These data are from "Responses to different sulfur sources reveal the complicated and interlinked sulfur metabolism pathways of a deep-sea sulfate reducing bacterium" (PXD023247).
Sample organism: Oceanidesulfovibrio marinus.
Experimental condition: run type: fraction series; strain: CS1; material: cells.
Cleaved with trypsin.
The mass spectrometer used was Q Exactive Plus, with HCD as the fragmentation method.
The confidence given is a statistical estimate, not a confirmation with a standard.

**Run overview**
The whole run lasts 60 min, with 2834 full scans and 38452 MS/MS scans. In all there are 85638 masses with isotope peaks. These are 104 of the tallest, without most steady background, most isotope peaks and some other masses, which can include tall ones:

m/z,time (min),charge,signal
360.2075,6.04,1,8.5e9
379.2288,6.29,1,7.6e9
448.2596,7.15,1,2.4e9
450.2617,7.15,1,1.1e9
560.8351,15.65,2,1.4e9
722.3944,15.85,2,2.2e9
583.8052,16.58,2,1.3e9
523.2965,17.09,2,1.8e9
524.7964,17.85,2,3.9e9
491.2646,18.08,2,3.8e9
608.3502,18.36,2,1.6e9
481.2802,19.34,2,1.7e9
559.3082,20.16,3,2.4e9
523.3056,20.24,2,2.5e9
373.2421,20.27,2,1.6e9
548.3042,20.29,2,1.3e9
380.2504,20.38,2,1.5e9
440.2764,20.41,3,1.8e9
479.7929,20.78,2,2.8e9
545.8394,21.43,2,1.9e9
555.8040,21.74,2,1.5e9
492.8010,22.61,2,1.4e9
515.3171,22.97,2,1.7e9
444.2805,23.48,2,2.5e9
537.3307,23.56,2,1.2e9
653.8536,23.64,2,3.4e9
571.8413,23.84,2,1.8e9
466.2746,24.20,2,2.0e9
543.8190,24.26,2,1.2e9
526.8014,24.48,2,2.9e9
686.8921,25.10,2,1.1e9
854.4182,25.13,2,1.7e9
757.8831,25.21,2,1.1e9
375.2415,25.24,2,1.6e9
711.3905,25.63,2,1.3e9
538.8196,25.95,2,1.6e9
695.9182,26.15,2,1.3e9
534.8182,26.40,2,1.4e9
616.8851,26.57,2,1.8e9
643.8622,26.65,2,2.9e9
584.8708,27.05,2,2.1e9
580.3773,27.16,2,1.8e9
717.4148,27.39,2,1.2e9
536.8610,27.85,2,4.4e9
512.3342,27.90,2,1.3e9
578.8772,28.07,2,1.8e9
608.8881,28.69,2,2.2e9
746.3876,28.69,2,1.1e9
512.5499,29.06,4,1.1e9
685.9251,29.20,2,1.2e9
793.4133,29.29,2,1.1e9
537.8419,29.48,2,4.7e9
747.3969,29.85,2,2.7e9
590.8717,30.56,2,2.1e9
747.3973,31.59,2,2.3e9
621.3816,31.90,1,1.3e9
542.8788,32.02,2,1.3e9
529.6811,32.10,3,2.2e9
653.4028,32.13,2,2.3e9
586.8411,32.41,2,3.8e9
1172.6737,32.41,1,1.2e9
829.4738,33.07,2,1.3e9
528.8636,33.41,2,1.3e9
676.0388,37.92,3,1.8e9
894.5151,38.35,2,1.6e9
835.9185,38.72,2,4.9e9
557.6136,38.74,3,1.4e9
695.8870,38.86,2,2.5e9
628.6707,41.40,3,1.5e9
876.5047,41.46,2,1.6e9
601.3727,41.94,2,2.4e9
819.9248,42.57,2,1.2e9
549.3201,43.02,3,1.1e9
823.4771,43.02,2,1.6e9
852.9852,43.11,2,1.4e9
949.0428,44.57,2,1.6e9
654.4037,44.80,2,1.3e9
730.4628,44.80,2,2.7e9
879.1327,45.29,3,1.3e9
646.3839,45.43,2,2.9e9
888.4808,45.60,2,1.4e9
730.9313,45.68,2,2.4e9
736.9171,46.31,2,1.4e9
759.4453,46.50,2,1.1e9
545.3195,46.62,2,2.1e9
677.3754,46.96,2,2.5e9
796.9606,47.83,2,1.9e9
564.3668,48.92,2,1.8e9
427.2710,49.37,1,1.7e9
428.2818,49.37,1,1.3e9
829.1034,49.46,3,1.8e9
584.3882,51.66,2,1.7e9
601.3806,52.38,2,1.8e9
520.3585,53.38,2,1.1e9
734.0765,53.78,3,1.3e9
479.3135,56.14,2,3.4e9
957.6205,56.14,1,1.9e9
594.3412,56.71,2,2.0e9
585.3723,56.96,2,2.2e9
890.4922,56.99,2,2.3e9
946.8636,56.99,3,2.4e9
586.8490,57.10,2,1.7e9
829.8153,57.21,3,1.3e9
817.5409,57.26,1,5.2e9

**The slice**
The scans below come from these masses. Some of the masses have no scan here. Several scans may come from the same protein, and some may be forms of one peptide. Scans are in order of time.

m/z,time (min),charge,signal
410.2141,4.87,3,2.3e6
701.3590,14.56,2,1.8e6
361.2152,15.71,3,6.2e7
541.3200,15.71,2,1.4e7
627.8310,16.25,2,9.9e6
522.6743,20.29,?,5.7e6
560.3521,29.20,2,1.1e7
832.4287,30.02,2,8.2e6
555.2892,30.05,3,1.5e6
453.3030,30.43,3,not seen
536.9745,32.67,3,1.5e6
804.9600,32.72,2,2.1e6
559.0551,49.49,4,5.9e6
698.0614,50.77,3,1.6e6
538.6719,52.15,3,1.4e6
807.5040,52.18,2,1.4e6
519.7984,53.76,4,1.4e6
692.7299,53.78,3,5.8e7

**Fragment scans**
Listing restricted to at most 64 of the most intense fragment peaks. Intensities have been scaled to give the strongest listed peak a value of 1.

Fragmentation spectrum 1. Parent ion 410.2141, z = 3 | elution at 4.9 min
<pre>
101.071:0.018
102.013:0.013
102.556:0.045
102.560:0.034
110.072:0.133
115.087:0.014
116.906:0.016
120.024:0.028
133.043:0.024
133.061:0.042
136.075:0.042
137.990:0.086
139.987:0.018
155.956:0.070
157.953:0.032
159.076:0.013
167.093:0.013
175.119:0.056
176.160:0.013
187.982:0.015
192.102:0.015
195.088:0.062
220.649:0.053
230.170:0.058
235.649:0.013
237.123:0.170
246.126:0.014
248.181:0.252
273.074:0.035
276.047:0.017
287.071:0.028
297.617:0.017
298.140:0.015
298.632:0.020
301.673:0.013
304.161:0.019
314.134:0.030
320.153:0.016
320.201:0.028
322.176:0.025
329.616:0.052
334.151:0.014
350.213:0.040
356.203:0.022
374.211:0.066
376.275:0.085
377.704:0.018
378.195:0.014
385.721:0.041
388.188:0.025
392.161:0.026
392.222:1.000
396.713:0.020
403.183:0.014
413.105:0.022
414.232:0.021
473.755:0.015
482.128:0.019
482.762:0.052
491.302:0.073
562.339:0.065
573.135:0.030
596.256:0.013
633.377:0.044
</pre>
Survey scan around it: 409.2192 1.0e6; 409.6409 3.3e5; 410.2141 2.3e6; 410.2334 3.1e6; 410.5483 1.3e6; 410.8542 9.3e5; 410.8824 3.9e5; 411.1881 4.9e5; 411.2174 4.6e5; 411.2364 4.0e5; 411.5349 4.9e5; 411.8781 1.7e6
Candidate: TYHGHAADK(tmt) (prob. 0.99)
From: Small ribosomal subunit protein uS19 (rpsS, A0A6P1ZCM3)
Peak identities: a2+ (237.123); imm. H (110.072); y1+ (376.275); y2+ (491.302); y3+ (562.339); tag ion (230.170); y7++ (482.762); y4+ (633.377); imm. Y (136.075); y5++ (385.721); y7+++ (322.176); y6++ (414.232); b5++ (298.632); y7-H2O++ (473.755); internal-HGHA (403.183); b6++ (334.151); b5+ (596.256)

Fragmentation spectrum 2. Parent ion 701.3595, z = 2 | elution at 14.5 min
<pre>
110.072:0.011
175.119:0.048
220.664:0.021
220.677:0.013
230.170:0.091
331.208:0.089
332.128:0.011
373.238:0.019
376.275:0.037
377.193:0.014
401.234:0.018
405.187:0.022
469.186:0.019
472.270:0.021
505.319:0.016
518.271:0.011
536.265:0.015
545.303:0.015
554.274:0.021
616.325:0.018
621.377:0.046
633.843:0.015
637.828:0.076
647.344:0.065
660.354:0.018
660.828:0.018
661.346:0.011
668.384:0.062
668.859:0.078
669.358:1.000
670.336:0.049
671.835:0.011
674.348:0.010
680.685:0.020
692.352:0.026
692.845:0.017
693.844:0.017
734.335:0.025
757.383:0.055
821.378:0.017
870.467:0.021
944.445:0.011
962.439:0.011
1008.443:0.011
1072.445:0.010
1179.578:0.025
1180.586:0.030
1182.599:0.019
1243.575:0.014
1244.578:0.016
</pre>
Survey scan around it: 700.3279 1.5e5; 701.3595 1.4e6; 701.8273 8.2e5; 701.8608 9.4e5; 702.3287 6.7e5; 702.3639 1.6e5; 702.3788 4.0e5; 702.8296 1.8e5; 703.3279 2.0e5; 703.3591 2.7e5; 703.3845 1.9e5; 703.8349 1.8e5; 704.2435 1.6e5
Candidate: (tmt)-GNAM(ox)DYEK(tmt) (prob. 0.90)
From: Choline dehydrogenase (betA, A0ABX6NM91)
Peak identities: p-CH4SO++ (669.358); tag ion (230.170); y3+ (668.384); b5-CH4SO+ (670.336); y1+ (376.275); p-H2O++ (692.352); b5+ (734.335); b3+ (472.270); a2+ (373.238); b2+ (401.234); p-NH3++ (692.845); y2+ (505.319); b7-CH4SO+ (962.439)

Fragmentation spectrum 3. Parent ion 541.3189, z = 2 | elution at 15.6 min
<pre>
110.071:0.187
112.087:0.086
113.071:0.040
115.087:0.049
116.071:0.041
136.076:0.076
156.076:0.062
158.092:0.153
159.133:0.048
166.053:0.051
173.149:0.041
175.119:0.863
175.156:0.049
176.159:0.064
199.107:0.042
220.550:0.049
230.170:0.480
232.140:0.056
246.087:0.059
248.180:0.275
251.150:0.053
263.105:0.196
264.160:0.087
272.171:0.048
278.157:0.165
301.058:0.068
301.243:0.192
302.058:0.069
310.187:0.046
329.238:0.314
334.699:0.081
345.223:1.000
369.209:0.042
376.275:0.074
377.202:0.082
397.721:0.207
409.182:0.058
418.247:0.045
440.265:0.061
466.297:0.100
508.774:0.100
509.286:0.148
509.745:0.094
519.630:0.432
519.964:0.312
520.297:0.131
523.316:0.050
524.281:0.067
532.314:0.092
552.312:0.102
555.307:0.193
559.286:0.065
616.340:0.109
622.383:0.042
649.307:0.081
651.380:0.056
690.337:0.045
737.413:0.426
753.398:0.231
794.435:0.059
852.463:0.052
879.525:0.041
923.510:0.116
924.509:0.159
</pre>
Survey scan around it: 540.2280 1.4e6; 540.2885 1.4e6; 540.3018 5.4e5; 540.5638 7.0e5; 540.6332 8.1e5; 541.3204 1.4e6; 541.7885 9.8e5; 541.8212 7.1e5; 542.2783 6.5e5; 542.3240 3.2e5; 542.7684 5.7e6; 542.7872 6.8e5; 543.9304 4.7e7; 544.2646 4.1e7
Candidate: (tmt)-VHGVDGLR (prob. 0.99)
From: Choline dehydrogenase (betA, A0ABX6NM91)
Peak identities: y3+ (345.223); y1+ (175.119); tag ion (230.170); b5+ (737.413); b1+ (329.238); y7+ (753.398); b6++ (397.721); a1+ (301.243); imm. H (110.071); y1-NH3+ (158.092); y6+ (616.340); b2+ (466.297); p-H2O++ (532.314); imm. R-NH3 (112.087); y7++ (377.202); b6+ (794.435); internal-HGVD (409.182); b3+ (523.316); b5++ (369.209); b4+ (622.383)

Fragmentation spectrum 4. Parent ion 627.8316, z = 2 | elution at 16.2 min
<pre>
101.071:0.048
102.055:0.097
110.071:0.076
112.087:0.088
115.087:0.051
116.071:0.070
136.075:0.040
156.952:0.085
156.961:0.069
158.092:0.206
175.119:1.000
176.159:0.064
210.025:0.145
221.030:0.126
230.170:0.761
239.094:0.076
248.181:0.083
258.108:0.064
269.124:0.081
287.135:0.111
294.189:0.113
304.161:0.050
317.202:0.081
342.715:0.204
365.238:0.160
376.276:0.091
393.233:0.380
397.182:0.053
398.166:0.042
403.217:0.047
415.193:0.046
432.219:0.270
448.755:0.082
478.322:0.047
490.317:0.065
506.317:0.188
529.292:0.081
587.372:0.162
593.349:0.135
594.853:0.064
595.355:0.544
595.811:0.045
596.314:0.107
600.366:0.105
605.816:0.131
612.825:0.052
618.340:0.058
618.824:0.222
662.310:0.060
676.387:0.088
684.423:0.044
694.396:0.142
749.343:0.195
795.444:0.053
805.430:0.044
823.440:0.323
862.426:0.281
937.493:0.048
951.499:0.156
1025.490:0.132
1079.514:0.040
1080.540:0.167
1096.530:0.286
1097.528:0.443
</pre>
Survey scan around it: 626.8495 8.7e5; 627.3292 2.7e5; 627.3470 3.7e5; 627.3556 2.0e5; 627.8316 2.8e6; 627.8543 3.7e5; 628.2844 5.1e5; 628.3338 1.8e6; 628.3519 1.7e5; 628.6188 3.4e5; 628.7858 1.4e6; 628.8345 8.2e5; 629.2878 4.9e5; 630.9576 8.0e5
Candidate: (tmt)-YLSTEQER (prob. 0.99)
From: Choline dehydrogenase (betA, A0ABX6NM91)
Peak identities: y1+ (175.119); tag ion (230.170); b1+ (393.233); b5+ (823.440); y7+ (862.426); y3+ (432.219); p-H2O++ (618.824); y1-NH3+ (158.092); y6+ (749.343); b2+ (506.317); b7+ (1080.540); a1+ (365.238); b6+ (951.499); b4+ (694.396); b3+ (593.349); y2-NH3+ (287.135); imm. E (102.055); b4-H2O+ (676.387); imm. R-NH3 (112.087); internal-EQ (258.108); y5+ (662.310); a5+ (795.444); y2+ (304.161); imm. Q (101.071); a2+ (478.322); y3-NH3+ (415.193); b5-H2O+ (805.430); imm. Y (136.075)

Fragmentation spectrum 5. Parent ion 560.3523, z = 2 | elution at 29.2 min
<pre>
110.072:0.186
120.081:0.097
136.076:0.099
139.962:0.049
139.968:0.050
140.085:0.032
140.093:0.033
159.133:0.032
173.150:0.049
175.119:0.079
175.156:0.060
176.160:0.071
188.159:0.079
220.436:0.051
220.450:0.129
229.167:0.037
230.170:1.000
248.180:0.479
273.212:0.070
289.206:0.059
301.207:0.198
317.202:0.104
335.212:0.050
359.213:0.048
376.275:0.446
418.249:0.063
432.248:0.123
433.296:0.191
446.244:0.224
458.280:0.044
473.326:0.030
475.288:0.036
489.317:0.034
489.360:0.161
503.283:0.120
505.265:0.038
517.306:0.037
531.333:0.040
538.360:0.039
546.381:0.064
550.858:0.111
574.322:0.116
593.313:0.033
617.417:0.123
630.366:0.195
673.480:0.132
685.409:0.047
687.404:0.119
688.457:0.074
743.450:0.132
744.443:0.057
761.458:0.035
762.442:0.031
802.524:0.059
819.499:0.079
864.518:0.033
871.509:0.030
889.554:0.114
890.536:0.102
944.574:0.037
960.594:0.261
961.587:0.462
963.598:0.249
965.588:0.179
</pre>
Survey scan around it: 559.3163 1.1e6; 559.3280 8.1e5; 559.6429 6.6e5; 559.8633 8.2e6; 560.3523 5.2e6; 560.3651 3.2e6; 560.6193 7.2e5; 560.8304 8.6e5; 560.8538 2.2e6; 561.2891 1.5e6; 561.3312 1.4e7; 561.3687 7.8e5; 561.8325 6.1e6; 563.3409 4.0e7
Candidate: (tmt)-AMAALGK(tmt) (prob. 0.99)
From: ABC transporter ATP-binding protein (E8L03_08355, A0ABX6NEA7)
Peak identities: tag ion (230.170); y1+ (376.275); b1+ (301.207); y2+ (433.296); b2+ (432.248); y4+ (617.417); b3+ (503.283); b5+ (687.404); b4+ (574.322); y6+ (819.499); y5+ (688.457); a1+ (273.212); y3+ (546.381); a3+ (475.288)

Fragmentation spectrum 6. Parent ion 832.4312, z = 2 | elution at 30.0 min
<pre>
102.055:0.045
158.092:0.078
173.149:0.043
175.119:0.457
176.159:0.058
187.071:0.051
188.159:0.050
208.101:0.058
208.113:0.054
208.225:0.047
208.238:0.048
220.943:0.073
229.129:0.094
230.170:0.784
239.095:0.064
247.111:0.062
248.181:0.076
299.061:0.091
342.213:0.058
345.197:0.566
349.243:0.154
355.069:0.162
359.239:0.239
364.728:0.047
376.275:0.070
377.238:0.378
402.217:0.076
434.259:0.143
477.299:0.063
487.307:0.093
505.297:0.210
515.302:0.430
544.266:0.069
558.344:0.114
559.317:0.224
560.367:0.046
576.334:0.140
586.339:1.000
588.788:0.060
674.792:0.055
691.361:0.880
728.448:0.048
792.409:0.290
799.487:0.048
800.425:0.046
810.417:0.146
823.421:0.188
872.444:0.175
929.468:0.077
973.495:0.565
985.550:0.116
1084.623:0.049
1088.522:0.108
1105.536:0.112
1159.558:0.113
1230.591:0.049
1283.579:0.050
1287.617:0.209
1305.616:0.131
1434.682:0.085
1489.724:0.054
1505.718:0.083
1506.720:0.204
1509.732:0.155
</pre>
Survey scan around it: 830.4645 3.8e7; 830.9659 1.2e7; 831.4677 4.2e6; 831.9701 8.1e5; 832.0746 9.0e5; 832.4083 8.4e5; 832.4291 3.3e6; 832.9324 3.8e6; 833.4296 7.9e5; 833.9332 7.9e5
Candidate: (tmt)-FGAADTPSEAELAR (prob. 0.99)
From: ABC transporter ATP-binding protein (E8L03_08355, A0ABX6NEA7)
Peak identities: b5+ (691.361); tag ion (230.170); y9+ (973.495); y1+ (175.119); b1+ (377.238); b6+ (792.409); y3+ (359.239); y5+ (559.317); b3+ (505.297); y13+ (1287.617); p-H2O++ (823.421); y8+ (872.444); a1+ (349.243); b2+ (434.259); b4+ (576.334); b11+ (1305.616); y11+ (1159.558); b9+ (1105.536); y10+ (1088.522); y2-NH3+ (229.129); y1-NH3+ (158.092); a3+ (477.299); y3-NH3+ (342.213); b13+ (1489.724); internal-AD (187.071); y12+ (1230.591); imm. E (102.055)

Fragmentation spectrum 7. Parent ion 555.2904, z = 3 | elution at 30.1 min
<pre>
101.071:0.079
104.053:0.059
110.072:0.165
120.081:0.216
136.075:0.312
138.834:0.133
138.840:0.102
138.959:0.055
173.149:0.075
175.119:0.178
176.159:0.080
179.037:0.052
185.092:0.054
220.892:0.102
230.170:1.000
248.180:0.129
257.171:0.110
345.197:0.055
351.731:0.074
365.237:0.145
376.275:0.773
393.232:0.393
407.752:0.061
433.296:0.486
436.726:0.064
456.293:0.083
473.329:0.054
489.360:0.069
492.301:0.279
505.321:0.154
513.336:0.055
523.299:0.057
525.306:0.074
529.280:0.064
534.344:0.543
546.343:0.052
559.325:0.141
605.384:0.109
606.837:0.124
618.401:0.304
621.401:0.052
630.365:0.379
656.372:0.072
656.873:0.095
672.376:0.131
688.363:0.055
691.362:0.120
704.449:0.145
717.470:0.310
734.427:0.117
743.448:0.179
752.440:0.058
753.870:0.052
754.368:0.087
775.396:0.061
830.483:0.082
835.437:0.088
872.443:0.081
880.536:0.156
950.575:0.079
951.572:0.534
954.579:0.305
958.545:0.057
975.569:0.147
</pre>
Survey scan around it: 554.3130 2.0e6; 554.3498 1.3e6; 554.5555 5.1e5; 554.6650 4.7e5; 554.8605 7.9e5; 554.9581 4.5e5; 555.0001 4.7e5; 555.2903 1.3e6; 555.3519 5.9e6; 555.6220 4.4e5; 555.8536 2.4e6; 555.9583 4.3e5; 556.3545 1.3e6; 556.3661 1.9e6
Same neutral mass as scan 6, at another charge and at about the same time. Shared peaks include scan 6's b5+, y1+, y5+ and y8+.
Candidate: (tmt)-FGAADTPSEAELAR (prob. 0.90)
From: ABC transporter ATP-binding protein (E8L03_08355, A0ABX6NEA7)
Peak identities: tag ion (230.170); imm. F (120.081); y1+ (175.119); y5+ (559.325); b5+ (691.362); y8+ (872.443); y8++ (436.726); y7+ (775.396); y6+ (688.363)

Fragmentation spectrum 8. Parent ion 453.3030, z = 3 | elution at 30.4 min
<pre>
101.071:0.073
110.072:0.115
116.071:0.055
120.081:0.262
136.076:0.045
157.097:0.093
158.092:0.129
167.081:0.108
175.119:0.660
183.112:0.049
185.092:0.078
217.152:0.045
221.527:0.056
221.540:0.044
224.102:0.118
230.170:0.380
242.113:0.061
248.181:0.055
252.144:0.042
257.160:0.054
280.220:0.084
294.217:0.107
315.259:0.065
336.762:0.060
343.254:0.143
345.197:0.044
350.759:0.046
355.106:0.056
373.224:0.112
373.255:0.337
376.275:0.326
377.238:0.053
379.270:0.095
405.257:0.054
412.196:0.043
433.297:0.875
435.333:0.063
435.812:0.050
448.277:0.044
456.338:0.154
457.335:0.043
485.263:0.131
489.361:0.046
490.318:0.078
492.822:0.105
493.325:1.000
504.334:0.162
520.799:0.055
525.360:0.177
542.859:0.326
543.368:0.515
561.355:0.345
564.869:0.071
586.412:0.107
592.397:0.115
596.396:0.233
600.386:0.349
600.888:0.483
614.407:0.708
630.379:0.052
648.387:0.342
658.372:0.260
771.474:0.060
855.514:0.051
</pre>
Candidate: (tmt)-K(tmt)LGIDVVR (prob. 0.99)
From: Choline dehydrogenase (betA, A0ABX6NM91)
Peak identities: b5++ (493.325); y1+ (175.119); tag ion (230.170); y3+ (373.255); b6++ (542.859); y1-NH3+ (158.092); b7++ (592.397); b1++ (294.217); b3++ (379.270); y7+ (771.474); y2-NH3+ (257.160); y7-H2O++ (377.238); b4++ (435.812); b2++ (350.759)

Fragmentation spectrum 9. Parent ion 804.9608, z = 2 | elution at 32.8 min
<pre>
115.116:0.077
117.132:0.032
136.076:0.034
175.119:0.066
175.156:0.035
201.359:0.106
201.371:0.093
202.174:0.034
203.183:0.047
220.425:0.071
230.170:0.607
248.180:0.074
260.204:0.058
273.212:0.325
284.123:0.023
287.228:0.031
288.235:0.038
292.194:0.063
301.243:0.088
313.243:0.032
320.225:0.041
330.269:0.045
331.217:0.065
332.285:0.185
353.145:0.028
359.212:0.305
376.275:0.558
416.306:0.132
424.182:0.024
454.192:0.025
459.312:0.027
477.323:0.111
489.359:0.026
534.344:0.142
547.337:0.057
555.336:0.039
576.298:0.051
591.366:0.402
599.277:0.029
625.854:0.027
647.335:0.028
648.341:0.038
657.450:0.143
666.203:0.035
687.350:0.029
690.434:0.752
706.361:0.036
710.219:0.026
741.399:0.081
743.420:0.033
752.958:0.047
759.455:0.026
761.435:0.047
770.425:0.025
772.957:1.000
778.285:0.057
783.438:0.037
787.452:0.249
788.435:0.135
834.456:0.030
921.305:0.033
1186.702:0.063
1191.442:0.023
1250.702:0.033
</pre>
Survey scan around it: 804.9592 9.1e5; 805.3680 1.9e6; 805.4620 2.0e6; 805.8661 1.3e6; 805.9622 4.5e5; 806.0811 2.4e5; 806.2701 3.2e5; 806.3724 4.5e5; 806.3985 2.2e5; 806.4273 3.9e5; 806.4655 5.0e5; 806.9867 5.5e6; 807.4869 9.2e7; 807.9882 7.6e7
Candidate: (tmt)-EPVSM(ox)YPALK(tmt) (prob. 0.98)
From: Choline dehydrogenase (betA, A0ABX6NM91)
Peak identities: p-CH4SO++ (772.957); tag ion (230.170); y1+ (376.275); b1+ (359.212); y4+ (657.450); a1+ (331.217); y9-CH4SO+ (1186.702); b3+ (555.336); imm. Y (136.076); y9+ (1250.702); y9++ (625.854); y2+ (489.359)

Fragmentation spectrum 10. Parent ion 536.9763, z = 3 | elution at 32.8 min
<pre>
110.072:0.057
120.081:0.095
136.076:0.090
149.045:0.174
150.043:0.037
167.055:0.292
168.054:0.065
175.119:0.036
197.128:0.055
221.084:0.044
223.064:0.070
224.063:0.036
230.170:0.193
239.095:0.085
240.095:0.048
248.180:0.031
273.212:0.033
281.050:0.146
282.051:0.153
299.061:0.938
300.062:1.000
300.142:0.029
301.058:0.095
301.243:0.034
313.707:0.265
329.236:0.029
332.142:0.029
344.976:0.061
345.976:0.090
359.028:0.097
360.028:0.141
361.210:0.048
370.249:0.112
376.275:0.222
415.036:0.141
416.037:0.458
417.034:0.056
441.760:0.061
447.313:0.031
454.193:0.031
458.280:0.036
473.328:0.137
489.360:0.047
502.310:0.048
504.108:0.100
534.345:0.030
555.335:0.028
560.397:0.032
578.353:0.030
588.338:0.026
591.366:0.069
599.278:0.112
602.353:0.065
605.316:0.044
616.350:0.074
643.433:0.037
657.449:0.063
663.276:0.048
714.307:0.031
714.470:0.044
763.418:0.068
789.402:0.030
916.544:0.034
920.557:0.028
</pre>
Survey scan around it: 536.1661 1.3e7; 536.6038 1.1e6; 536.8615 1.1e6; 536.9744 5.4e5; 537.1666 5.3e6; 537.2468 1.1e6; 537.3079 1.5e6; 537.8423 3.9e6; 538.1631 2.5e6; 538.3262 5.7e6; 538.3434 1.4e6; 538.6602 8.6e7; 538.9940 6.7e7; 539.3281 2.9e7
Same neutral mass as scan 9, in a different charge state and at about the same time. Shared peaks include that scan's b3+, y1+, y2+ and y4+.
Candidate: (tmt)-EPVSM(ox)YPALK(tmt) (prob. 0.90)
From: Choline dehydrogenase (betA, A0ABX6NM91)
Peak identities: y1+ (376.275); tag ion (230.170); imm. Y (136.076); y4+ (657.449); y2+ (489.360); y3+ (560.397); b5+ (789.402); b3+ (555.335)

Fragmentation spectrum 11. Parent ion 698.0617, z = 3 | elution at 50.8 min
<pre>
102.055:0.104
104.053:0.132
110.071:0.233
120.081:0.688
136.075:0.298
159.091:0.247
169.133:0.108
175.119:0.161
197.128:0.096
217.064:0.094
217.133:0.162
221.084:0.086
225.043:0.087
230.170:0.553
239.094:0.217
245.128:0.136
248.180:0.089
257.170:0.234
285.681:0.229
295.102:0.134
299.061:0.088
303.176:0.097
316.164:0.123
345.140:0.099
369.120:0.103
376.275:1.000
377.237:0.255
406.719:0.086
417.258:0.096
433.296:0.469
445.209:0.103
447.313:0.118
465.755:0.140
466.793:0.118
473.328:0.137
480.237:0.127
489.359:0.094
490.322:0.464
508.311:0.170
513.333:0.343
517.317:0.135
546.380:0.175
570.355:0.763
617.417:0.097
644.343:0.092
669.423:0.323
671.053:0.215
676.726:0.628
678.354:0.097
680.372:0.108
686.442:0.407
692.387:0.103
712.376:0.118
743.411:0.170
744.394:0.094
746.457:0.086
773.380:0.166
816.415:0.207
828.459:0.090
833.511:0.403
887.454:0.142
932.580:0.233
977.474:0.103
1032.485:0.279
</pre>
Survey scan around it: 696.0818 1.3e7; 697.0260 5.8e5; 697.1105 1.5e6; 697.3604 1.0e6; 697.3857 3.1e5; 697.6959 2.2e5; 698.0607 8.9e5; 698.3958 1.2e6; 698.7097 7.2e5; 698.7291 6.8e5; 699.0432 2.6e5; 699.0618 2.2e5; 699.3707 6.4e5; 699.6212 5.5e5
Candidate: (tmt)-FIPVFVTENM(ox)VGHK(tmt) (prob. 0.99)
From: Small ribosomal subunit protein uS19 (rpsS, A0A6P1ZCM3)
Peak identities: y1+ (376.275); y3+ (570.355); imm. F (120.081); p-CH4SO+++ (676.726); tag ion (230.170); b2+ (490.322); b4+ (686.442); b5+ (833.511); y2+ (513.333); y4+ (669.423); b1+ (377.237); y2++ (257.170); imm. H (110.071); b6+ (932.580); y3++ (285.681); y6++ (465.755); imm. M (104.053); internal-PV-CO (169.133); imm. E (102.055); p-NH3+++ (692.387); internal-TEN (345.140); internal-PV (197.128); y11-H2O++ (744.394)

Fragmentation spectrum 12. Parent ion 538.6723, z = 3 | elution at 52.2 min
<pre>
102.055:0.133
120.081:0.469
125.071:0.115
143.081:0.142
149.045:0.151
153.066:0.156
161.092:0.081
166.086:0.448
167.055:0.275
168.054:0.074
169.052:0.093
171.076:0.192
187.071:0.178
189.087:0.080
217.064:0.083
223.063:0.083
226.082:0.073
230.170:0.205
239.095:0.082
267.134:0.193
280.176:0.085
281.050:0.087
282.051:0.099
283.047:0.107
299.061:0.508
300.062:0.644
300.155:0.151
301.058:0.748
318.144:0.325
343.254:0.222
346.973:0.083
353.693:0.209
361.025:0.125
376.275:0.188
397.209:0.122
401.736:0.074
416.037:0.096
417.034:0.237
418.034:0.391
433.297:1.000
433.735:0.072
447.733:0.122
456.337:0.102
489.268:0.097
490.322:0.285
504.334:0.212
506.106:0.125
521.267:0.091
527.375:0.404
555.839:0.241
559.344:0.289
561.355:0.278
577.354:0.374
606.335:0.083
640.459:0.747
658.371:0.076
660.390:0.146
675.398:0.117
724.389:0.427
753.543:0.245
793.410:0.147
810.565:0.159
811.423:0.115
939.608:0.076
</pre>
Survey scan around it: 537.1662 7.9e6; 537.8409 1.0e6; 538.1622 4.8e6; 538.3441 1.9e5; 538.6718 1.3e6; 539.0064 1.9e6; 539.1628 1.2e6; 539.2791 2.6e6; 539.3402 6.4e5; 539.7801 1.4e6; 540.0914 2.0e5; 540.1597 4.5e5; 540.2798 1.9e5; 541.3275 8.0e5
Candidate: (tmt)-ILALLGENGAGK(tmt) (prob. 0.99)
From: ABC transporter ATP-binding protein (E8L03_08355, A0ABX6NEA7)
Peak identities: y2+ (433.297); b4+ (640.459); b3+ (527.375); y4+ (561.355); b5+ (753.543); b1+ (343.254); y3+ (504.334); tag ion (230.170); y1+ (376.275); b6+ (810.565); internal-LGE (300.155); imm. E (102.055); y5+ (675.398); b2+ (456.337); y5-NH3+ (658.371); b7+ (939.608)

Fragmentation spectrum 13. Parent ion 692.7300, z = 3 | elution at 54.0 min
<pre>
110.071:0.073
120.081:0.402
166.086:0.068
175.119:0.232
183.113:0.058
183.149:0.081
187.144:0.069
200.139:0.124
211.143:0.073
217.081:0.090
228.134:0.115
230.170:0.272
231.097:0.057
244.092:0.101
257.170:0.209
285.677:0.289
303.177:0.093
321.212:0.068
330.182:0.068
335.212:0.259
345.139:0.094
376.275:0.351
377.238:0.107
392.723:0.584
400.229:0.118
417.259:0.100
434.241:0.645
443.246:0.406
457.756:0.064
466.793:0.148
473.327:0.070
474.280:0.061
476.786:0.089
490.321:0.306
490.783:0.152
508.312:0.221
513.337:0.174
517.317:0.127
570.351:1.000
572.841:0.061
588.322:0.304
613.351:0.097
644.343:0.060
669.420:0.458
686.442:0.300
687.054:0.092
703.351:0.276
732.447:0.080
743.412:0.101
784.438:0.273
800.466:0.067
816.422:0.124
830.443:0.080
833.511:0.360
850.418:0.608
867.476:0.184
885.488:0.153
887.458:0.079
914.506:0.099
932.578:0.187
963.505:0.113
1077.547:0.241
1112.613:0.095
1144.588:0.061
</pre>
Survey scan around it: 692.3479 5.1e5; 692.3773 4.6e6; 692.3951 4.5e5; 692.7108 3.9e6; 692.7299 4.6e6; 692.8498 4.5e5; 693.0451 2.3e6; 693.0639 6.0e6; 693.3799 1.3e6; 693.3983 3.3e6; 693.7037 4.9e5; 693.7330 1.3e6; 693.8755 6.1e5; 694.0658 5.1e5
Compared with scan 11, the neutral mass is about 16.00 Da lighter. Recurring here: that scan's b4+, b5+, b6+, y1+, y2+, y2++, y3+ and y4+. Moved by the same mass, divided by the ion's charge: scan 11's y6++ to 457.756.
Candidate: (tmt)-FIPVFVTENMVGHK(tmt) (prob. 0.99)
From: Small ribosomal subunit protein uS19 (rpsS, A0A6P1ZCM3)
Peak identities: y3+ (570.351); y4+ (669.420); imm. F (120.081); b5+ (833.511); y1+ (376.275); b2+ (490.321); b4+ (686.442); tag ion (230.170); y4++ (335.212); y2++ (257.170); b6+ (932.578); y2+ (513.337); b1+ (377.238); y6+ (914.506); internal-TEN (345.139); p-NH3+++ (687.054); imm. H (110.071); y5+ (800.466); y6++ (457.756); y8+ (1144.588)

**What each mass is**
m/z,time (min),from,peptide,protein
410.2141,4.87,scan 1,TYHGHAADK(tmt),rpsS
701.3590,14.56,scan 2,(tmt)-GNAM(ox)DYEK(tmt),betA
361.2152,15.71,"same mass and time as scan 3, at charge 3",(tmt)-VHGVDGLR,betA
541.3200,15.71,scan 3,(tmt)-VHGVDGLR,betA
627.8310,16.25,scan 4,(tmt)-YLSTEQER,betA
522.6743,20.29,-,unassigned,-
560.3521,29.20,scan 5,(tmt)-AMAALGK(tmt),ABC transporter ATP-binding protein (A0ABX6NEA7)
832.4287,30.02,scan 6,(tmt)-FGAADTPSEAELAR,ABC transporter ATP-binding protein (A0ABX6NEA7)
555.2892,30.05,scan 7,(tmt)-FGAADTPSEAELAR,ABC transporter ATP-binding protein (A0ABX6NEA7)
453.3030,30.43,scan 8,(tmt)-K(tmt)LGIDVVR,betA
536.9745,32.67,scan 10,(tmt)-EPVSM(ox)YPALK(tmt),betA
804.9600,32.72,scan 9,(tmt)-EPVSM(ox)YPALK(tmt),betA
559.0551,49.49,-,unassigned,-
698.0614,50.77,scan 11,(tmt)-FIPVFVTENM(ox)VGHK(tmt),rpsS
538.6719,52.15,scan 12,(tmt)-ILALLGENGAGK(tmt),ABC transporter ATP-binding protein (A0ABX6NEA7)
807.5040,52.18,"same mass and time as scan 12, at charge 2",(tmt)-ILALLGENGAGK(tmt),ABC transporter ATP-binding protein (A0ABX6NEA7)
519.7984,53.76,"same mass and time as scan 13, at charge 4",(tmt)-FIPVFVTENMVGHK(tmt),rpsS
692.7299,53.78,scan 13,(tmt)-FIPVFVTENMVGHK(tmt),rpsS

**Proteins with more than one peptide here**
- Scans 1, 11 and 13: 2 peptides of Small ribosomal subunit protein uS19 (rpsS, A0A6P1ZCM3). These scans cover residues 57-70 and 79-87 of its 93 residues.
- Scans 2, 3, 4, 8, 9 and 10: 5 peptides of Choline dehydrogenase (betA, A0ABX6NM91). These scans cover residues 101-108, 277-284, 307-316, 411-418 and 491-498 of its 555 residues.
- Scans 5, 6, 7 and 12: 3 peptides of ABC transporter ATP-binding protein (E8L03_08355, A0ABX6NEA7). These scans cover residues 46-57, 197-203 and 234-247 of its 528 residues.